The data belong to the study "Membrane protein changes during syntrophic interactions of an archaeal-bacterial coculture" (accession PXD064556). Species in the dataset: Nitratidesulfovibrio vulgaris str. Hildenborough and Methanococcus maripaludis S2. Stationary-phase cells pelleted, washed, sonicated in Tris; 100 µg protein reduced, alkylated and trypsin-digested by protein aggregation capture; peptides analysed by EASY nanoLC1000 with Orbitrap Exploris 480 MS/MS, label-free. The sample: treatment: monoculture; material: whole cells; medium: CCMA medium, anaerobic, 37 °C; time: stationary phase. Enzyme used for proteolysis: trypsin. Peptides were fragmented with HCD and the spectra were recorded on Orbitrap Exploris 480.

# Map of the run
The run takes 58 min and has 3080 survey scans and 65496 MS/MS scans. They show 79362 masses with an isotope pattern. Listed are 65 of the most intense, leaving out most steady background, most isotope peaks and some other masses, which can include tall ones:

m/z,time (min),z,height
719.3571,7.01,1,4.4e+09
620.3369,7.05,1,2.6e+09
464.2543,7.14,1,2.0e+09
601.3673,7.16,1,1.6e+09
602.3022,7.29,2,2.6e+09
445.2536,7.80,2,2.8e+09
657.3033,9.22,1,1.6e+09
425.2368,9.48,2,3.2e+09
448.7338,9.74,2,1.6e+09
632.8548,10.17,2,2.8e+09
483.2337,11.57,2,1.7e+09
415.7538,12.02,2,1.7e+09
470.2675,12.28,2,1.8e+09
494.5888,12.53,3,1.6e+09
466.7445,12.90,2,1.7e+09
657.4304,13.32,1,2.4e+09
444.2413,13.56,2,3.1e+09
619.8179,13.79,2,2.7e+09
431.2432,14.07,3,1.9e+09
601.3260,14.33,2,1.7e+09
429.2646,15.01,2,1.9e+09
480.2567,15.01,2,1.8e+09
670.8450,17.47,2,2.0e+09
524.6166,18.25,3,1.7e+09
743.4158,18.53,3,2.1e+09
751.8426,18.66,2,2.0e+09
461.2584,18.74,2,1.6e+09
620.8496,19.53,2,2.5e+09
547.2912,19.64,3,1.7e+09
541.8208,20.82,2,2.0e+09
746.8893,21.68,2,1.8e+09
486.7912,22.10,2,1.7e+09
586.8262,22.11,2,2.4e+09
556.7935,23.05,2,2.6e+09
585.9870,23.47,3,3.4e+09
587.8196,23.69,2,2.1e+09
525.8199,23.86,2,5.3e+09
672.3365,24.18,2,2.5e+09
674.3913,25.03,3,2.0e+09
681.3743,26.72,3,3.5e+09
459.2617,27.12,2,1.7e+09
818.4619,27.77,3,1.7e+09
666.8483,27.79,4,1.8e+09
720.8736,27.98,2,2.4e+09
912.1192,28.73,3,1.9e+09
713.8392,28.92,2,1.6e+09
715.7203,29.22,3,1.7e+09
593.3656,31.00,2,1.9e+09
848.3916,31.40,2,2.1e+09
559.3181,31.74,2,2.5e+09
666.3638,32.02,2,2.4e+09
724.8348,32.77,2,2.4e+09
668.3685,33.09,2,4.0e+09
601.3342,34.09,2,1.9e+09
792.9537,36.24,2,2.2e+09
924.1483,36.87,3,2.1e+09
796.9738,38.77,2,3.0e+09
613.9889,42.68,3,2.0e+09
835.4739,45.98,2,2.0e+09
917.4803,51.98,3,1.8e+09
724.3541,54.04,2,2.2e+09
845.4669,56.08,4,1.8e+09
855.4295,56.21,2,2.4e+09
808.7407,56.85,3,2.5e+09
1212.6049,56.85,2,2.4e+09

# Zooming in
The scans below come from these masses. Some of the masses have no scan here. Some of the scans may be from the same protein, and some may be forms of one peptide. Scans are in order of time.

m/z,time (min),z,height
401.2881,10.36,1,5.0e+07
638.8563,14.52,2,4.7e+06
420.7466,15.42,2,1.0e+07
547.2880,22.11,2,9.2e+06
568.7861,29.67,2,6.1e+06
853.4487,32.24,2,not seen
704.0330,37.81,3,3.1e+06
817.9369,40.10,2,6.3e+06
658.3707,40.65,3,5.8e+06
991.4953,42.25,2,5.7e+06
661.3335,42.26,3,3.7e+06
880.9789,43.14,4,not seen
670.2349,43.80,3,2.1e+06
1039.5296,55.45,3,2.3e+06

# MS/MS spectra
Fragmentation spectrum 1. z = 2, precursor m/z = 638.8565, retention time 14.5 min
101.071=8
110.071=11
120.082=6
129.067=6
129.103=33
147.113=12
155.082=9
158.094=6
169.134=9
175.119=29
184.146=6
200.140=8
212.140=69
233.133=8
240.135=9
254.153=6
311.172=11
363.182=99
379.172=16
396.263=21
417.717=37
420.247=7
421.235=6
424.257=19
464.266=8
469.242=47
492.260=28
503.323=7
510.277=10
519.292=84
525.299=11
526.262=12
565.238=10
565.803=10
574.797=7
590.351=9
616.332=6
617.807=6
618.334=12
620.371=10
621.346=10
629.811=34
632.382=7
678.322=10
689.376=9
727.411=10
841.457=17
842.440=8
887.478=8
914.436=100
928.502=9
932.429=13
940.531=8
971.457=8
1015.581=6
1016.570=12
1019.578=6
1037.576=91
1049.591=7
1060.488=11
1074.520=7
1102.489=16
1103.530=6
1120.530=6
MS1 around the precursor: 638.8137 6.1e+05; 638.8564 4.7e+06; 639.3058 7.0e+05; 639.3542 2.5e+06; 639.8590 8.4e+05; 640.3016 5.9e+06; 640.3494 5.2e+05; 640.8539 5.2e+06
Annotation: -
Assignment: no confident match

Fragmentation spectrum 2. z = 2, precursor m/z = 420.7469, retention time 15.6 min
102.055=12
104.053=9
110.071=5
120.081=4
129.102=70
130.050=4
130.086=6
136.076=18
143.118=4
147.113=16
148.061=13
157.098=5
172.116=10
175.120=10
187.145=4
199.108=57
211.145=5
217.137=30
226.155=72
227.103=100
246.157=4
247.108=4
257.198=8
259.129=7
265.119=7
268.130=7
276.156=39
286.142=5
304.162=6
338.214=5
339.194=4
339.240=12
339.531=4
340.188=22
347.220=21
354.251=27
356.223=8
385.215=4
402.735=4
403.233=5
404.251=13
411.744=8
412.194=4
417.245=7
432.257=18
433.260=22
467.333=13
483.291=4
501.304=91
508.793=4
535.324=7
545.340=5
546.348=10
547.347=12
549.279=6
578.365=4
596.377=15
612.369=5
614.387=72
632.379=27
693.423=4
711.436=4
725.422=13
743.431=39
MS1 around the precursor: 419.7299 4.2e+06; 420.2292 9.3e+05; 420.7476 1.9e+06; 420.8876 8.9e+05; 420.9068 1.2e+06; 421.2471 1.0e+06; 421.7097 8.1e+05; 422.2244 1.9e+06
Annotation: 147.113: y1 +K; 276.156: y2 +E; 404.251: y3 +K; 501.304: y4 +P; 211.145: b2 +IP; 340.188: b3 +E; 129.102: y1-H2O; 130.086: y1-NH3; 259.129: y2-NH3; 483.291: y4-H2O; 411.744: parent-H2O(2+); 102.055: Imm-E
Assignment: IPEPKEK [moderate]; alternatively PIEPKEK [very low]
These differ by one swap of neighbours.
Source protein: TIR domain-containing protein (HNP95_001046, A0A7J9PTG8), if the peptide is right

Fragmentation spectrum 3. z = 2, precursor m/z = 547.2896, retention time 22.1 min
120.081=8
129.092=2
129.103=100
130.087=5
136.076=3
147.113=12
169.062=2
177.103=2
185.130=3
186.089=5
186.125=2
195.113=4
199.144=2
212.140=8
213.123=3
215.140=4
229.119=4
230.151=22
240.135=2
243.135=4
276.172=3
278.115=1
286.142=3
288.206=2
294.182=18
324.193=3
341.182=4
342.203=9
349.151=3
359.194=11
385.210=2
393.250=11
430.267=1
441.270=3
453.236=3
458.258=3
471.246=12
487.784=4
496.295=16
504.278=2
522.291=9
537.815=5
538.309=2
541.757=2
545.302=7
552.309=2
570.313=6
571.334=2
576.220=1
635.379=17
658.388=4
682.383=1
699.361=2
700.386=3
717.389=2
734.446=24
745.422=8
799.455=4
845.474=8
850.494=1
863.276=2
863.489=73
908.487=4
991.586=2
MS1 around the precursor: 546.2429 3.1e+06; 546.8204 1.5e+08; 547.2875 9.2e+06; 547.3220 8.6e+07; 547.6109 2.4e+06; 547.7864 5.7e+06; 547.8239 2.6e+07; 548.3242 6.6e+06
Annotation: 288.206: y2 +IR; 545.302: y5 +GAE; 658.388: y6 +L; 745.422: y7 +S; 908.487: y8 +Y; 186.089: b2 +AN; 349.151: b3 +Y; 169.062: b2-NH3; 136.076: Imm-Y
Assignment: ANYSLGAEIR [moderate]
Source protein: Ribosomal protein S6 modification enzyme (Glutaminyl transferase) related (MMP1600, Q6LWV4), if the peptide is right
Probably co-isolated: TKEVLEVFK/2 at m/z 546.82, with 147.113: y1; 230.151: b2; 294.182: y2; 359.194: b3; 393.250: y3; 522.291: y4; 635.379: y5; 700.386: b6; 734.446: y6; 799.455: b7; 863.489: y7; 991.586: y8

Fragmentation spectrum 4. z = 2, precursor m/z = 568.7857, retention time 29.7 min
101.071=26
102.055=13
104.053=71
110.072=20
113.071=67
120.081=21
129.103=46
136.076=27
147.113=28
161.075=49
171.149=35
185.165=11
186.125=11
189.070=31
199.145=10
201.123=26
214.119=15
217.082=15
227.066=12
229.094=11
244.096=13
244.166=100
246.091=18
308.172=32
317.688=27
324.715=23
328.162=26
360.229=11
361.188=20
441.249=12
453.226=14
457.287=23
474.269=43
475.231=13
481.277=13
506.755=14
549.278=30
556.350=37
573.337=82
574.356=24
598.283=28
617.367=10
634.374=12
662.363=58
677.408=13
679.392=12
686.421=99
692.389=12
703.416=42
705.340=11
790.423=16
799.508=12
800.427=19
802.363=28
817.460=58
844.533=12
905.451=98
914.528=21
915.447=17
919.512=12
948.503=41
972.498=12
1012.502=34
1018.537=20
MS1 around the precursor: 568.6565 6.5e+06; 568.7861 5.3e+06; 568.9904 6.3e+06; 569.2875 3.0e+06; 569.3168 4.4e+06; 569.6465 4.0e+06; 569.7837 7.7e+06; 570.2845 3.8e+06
Annotation: 147.113: y1 +K; 244.166: y2 +P; 556.350: y5 +VNV; 703.416: y6 +F; 817.460: y7 +N; 948.503: y8 +M; 189.070: b2 +GM; 129.103: y1-H2O; 800.427: y7-NH3; 161.075: a2; 361.188: internal NFV; 475.231: internal NFVN; 104.053: Imm-M; 120.081: Imm-F
Assignment: GMMNFVNVPK [very high]
Source protein: Ribosomal protein S6 modification enzyme (Glutaminyl transferase) related (MMP1600, Q6LWV4)
Probably co-isolated: GLHPSGLQDILVNNVK/3 at m/z 568.66, with 308.172: b3; 474.269: y4; 549.278: b6; 573.337: y5; 662.363: b7; 686.421: y6; 790.423: b8; 799.508: y7; 905.451: b9; 914.528: y8; 1018.537: b10

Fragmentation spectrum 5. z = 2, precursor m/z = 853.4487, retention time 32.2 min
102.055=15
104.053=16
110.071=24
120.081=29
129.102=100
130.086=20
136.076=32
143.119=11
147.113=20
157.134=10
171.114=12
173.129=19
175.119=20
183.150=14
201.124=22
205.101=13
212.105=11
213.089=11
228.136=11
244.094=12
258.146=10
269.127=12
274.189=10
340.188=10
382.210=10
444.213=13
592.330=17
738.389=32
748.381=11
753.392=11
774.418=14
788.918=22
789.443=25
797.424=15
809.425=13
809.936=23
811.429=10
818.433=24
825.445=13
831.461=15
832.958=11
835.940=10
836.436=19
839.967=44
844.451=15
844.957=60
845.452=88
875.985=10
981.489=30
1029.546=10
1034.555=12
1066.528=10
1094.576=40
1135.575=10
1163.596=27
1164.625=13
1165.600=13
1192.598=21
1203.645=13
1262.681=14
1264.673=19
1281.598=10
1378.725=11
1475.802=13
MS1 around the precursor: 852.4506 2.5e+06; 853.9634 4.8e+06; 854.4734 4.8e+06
Annotation: 147.113: y1 +K; 1034.555: y9; 1163.596: y10 +E; 1262.681: y11 +V; 753.392: y13(2+) +NE; 201.124: b2 +LS; 444.213: b4 +NE; 129.102: y1-H2O; 130.086: y1-NH3; 173.129: a2; 102.055: Imm-E; 104.053: Imm-M
Assignment: LSNEVEDMVLDSVKK [low]
Source protein: Ribosomal protein S6 modification enzyme (Glutaminyl transferase) related (MMP1600, Q6LWV4), if the peptide is right

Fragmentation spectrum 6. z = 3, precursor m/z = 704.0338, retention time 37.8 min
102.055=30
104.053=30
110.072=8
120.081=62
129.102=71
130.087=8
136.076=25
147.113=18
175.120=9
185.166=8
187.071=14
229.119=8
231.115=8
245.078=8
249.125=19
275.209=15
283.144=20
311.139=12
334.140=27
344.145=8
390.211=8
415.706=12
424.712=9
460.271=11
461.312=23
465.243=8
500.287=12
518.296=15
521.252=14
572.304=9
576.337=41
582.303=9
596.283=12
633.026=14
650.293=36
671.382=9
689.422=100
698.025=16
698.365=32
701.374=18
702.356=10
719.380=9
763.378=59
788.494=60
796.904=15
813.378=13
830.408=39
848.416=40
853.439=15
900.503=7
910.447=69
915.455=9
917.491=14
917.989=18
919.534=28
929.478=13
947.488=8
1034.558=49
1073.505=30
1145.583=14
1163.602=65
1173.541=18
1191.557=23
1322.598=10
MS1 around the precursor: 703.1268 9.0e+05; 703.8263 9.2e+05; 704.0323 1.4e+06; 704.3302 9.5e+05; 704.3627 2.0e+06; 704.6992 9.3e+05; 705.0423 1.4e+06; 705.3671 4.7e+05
Annotation: 147.113: y1 +K; 275.209: y2 +K; 461.312: y4 +SV; 576.337: y5 +D; 689.422: y6 +L; 788.494: y7 +V; 919.534: y8 +M; 460.271: y8(2+); 1034.558: y9 +D; 1163.602: y10 +E; 582.303: y10(2+); 796.904: y14(2+); 853.439: y15(2+) +L; 917.491: y16(2+) +K; 518.296: b4; 719.380: b6 +SN; 848.416: b7 +E; 424.712: b7(2+); 947.488: b8 +V; 1191.557: b10 +ED; 596.283: b10(2+); 1322.598: b11 +M; 129.102: y1-H2O; 130.087: y1-NH3; 1145.583: y10-H2O; 500.287: b4-H2O; 701.374: b6-H2O; 702.356: b6-NH3; 830.408: b7-H2O; 415.706: b7-H2O(2+); 929.478: b8-H2O; 465.243: b8-H2O(2+); 1173.541: b10-H2O; 102.055: a1; 249.125: a2; 698.025: parent-H2O(3+); 698.365: parent-NH3(3+); 229.119: internal EV; 231.115: internal MV; 245.078: internal ED; 344.145: internal VED; 104.053: Imm-M; 120.081: Imm-F; 917.989: y16(2+) 13C
Assignment: EFKLSNEVEDMVLDSVKK [very high]
Source protein: Ribosomal protein S6 modification enzyme (Glutaminyl transferase) related (MMP1600, Q6LWV4)

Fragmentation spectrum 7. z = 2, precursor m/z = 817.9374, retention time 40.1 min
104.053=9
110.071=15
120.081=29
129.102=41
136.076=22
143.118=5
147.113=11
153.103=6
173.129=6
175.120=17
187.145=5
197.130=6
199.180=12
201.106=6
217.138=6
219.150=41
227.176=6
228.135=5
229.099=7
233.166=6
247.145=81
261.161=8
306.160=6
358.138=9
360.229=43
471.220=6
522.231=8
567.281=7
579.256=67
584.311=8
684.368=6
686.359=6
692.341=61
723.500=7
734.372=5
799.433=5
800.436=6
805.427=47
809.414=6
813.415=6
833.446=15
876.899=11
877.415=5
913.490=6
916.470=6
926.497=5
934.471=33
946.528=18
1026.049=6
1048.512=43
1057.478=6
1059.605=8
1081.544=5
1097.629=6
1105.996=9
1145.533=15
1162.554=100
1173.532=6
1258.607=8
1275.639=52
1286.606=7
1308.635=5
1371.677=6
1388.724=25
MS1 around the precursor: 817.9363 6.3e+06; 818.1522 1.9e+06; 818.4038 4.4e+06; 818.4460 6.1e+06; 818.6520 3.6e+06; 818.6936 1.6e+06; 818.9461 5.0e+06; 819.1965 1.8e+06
Annotation: 175.120: y1 +R; 522.231: y4 +SME; 579.256: y5 +G; 692.341: y6 +I; 805.427: y7 +I; 934.471: y8 +E; 1048.512: y9 +N; 1162.554: y10 +N; 1275.639: y11 +L; 1388.724: y12 +L; 247.145: b2 +VF; 360.229: b3 +L; 1145.533: y10-NH3; 1258.607: y11-NH3; 684.368: b6-NH3; 813.415: b7-NH3; 926.497: b8-NH3; 219.150: a2; 809.414: parent-NH3(2+); 199.180: internal LL-CO; 227.176: internal LL; 228.135: internal LN; 233.166: internal FL-CO; 261.161: internal FL; 358.138: internal NNE; 471.220: internal LNNE; 104.053: Imm-M; 120.081: Imm-F
Assignment: VFLLNNEIIGSMER [very high]
Source protein: Ribosomal protein S6 modification enzyme (Glutaminyl transferase) related (MMP1600, Q6LWV4)

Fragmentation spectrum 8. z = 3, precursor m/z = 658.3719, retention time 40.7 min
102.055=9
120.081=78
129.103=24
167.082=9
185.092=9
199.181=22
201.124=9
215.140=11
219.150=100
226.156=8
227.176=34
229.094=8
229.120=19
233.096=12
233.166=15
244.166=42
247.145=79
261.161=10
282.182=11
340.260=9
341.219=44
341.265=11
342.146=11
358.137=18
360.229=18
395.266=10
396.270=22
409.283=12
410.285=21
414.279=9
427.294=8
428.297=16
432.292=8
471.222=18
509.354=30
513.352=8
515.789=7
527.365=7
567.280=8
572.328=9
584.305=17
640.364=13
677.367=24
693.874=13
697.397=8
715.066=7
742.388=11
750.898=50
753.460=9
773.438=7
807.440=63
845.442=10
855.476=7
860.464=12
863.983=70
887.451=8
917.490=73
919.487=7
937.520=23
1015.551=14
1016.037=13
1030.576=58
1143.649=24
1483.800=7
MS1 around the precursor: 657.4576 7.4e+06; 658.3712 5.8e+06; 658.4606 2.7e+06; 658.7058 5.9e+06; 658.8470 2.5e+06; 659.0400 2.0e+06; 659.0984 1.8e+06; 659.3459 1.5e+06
Relative to scan 7, this peptide measures about 338.23 Da heavier. The peaks in common include scan 7's b2 and b3. Moved by the same mass: that scan's y1 to 513.352 (y4 here), y4 to 860.464 (y7 here), y5 to 917.490 (y8 here), y6 to 1030.576 (y9 here), y7 to 1143.649 (y10 here).
Annotation: 244.166: y2 +PK; 513.352: y4 +RI; 773.438: y6 +ME; 860.464: y7 +S; 917.490: y8 +G; 1030.576: y9 +I; 515.789: y9(2+); 1143.649: y10 +I; 572.328: y10(2+); 693.874: y12(2+) +NE; 750.898: y13(2+) +N; 807.440: y14(2+) +L; 863.983: y15(2+) +L; 937.520: y16(2+) +F; 247.145: b2 +VF; 360.229: b3 +L; 129.103: y1-H2O; 226.156: y2-H2O; 742.388: y13-NH3(2+); 855.476: y15-NH3(2+); 219.150: a2; 199.181: internal LL-CO; 227.176: internal LL; 229.094: internal NN; 233.166: internal FL-CO; 261.161: internal FL; 341.219: internal LLN; 358.137: internal NNE; 471.222: internal LNNE; 102.055: Imm-E; 120.081: Imm-F
Assignment: VFLLNNEIIGSMERIPK [very high]
Source protein: Ribosomal protein S6 modification enzyme (Glutaminyl transferase) related (MMP1600, Q6LWV4)

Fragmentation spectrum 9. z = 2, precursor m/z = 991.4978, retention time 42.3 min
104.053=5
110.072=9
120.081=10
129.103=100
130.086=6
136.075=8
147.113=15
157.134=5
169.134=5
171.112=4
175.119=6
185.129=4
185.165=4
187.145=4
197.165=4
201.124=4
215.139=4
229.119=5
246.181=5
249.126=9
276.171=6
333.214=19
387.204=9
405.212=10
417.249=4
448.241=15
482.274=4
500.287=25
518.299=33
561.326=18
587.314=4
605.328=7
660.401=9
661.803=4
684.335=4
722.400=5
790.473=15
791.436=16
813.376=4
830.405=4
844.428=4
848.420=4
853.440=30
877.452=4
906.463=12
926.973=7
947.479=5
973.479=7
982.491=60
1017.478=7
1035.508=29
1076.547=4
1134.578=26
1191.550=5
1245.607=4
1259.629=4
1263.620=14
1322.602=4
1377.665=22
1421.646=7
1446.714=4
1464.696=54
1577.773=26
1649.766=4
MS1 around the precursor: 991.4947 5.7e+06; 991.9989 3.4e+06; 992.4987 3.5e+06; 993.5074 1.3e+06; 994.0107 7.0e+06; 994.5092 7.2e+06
Relative to scan 6, the neutral mass is about 128.10 Da lighter. Recurring here: that scan's b4, b7, b8, b10, b11 and y1. Moved by the same mass: that scan's y4 to 333.214 (y3 here), y5 to 448.241 (y4 here), y6 to 561.326 (y5 here), y7 to 660.401 (y6 here), y8 to 791.436 (y7 here).
Annotation: 147.113: y1 +K; 246.181: y2 +V; 333.214: y3 +S; 448.241: y4 +D; 561.326: y5 +L; 660.401: y6 +V; 791.436: y7 +M; 906.463: y8 +D; 1035.508: y9 +E; 1134.578: y10 +V; 1263.620: y11 +E; 1377.665: y12 +N; 1464.696: y13 +S; 1577.773: y14 +L; 853.440: y15(2+) +K; 926.973: y16(2+) +F; 405.212: b3 +EFK; 518.299: b4 +L; 605.328: b5 +S; 848.420: b7 +NE; 947.479: b8 +V; 1191.550: b10 +ED; 1322.602: b11 +M; 661.803: b11(2+); 1421.646: b12 +V; 1649.766: b14 +LD; 129.103: y1-H2O; 130.086: y1-NH3; 1245.607: y11-H2O; 844.428: y15-H2O(2+); 387.204: b3-H2O; 500.287: b4-H2O; 587.314: b5-H2O; 830.405: b7-H2O; 249.126: a2; 982.491: parent-H2O(2+); 201.124: internal LS; 229.119: internal EV; 276.171: internal FK; 104.053: Imm-M; 120.081: Imm-F
Assignment: EFKLSNEVEDMVLDSVK [very high]
Source protein: Ribosomal protein S6 modification enzyme (Glutaminyl transferase) related (MMP1600, Q6LWV4)

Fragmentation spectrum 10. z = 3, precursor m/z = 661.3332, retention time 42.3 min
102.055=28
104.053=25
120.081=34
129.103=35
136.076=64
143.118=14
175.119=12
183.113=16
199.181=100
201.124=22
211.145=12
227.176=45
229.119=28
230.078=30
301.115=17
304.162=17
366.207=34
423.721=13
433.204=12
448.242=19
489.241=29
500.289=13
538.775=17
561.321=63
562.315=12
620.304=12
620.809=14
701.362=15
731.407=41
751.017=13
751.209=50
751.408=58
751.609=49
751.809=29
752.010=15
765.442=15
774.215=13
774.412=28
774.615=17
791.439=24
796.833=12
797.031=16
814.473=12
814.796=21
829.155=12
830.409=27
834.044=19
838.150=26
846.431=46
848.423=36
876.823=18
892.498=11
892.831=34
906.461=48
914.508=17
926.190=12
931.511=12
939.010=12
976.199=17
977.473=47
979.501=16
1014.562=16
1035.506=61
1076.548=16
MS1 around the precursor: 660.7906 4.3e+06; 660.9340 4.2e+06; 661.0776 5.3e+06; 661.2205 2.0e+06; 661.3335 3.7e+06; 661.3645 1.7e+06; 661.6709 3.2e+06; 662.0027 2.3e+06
The same neutral mass as scan 9, at another charge and at about the same time. The peaks in common include scan 9's b7, y4, y5, y7, y8 and y9.
Annotation: 448.242: y4; 561.321: y5 +L; 791.439: y7 +MV; 906.461: y8 +D; 1035.506: y9 +E; 848.423: b7; 538.775: b9(2+) +VE; 129.103: y1-H2O; 774.412: y7-NH3; 500.289: b4-H2O; 701.362: b6-H2O; 830.409: b7-H2O; 102.055: a1; 104.053: Imm-M; 120.081: Imm-F
Assignment: EFKLSNEVEDMVLDSVK [high]
Source protein: Ribosomal protein S6 modification enzyme (Glutaminyl transferase) related (MMP1600, Q6LWV4)

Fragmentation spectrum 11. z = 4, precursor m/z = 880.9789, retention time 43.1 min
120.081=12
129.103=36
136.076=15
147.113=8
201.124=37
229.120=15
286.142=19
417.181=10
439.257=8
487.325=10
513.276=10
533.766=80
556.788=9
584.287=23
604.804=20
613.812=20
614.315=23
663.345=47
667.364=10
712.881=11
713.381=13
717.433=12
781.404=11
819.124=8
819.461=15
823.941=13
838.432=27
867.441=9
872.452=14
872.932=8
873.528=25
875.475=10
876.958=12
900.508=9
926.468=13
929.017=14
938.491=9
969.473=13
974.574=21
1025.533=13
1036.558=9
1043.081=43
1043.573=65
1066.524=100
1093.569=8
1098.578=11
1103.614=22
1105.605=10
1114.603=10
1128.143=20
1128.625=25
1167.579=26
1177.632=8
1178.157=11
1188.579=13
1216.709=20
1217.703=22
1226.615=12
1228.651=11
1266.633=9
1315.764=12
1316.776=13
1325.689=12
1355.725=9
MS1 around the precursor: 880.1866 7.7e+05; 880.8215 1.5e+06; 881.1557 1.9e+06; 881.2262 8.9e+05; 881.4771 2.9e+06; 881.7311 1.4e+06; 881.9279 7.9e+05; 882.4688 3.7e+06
Annotation: -
Assignment: not identified

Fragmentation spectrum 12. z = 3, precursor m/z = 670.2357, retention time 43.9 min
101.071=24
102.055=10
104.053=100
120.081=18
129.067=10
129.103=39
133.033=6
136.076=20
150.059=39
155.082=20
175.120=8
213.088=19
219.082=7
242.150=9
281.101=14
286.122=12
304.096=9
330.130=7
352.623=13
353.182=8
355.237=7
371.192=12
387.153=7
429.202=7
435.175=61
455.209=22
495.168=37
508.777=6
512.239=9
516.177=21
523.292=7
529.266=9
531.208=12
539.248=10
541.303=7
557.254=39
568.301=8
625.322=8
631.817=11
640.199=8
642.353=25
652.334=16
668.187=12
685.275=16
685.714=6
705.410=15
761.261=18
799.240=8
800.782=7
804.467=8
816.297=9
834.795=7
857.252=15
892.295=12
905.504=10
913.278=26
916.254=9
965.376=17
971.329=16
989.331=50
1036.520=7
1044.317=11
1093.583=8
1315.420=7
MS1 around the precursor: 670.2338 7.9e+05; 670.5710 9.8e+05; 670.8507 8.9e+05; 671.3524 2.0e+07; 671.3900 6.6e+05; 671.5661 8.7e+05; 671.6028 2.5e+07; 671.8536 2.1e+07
Annotation: -
Assignment: none found

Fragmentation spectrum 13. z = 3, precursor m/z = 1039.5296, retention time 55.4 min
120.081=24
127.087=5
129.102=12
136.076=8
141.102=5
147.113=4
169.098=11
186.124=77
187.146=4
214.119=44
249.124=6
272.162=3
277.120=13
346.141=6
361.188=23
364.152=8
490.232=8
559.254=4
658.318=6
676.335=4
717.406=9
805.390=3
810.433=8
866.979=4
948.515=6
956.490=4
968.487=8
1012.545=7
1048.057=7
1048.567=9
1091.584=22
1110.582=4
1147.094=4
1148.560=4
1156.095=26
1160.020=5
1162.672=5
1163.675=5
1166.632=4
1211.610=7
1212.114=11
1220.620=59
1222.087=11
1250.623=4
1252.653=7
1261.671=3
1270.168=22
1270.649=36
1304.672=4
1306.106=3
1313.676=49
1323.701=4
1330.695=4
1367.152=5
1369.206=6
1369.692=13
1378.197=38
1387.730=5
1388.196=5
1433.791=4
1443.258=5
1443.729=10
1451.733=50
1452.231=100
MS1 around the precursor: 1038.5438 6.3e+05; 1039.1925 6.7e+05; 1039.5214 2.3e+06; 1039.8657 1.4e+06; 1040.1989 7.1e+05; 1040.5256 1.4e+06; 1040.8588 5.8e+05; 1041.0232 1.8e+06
Annotation: -
Assignment: no confident match

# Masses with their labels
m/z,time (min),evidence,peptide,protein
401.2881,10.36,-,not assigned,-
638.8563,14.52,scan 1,not assigned,-
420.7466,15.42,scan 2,IPEPKEK (uncertain),"TIR domain-containing protein (A0A7J9PTG8), if the peptide is right"
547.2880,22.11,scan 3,ANYSLGAEIR (uncertain),"Ribosomal protein S6 modification enzyme (Glutaminyl transferase) related (Q6LWV4), if the peptide is right"
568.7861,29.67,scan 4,GMMNFVNVPK,Ribosomal protein S6 modification enzyme (Glutaminyl transferase) related (Q6LWV4)
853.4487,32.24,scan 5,LSNEVEDMVLDSVKK (uncertain),"Ribosomal protein S6 modification enzyme (Glutaminyl transferase) related (Q6LWV4), if the peptide is right"
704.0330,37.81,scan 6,EFKLSNEVEDMVLDSVKK,Ribosomal protein S6 modification enzyme (Glutaminyl transferase) related (Q6LWV4)
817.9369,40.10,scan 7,VFLLNNEIIGSMER,Ribosomal protein S6 modification enzyme (Glutaminyl transferase) related (Q6LWV4)
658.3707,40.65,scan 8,VFLLNNEIIGSMERIPK,Ribosomal protein S6 modification enzyme (Glutaminyl transferase) related (Q6LWV4)
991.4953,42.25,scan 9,EFKLSNEVEDMVLDSVK,Ribosomal protein S6 modification enzyme (Glutaminyl transferase) related (Q6LWV4)
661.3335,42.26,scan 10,EFKLSNEVEDMVLDSVK,Ribosomal protein S6 modification enzyme (Glutaminyl transferase) related (Q6LWV4)
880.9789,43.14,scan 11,not assigned,-
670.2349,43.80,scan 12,not assigned,-
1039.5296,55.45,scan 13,not assigned,-

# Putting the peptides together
- Scans 4, 6, 7, 8, 9 and 10: 5 peptides of Ribosomal protein S6 modification enzyme (Glutaminyl transferase) related (MMP1600, Q6LWV4). These scans cover residues 170-186, 201-218 and 248-257 of its 268 residues. Scans 3 and 5 may belong here too.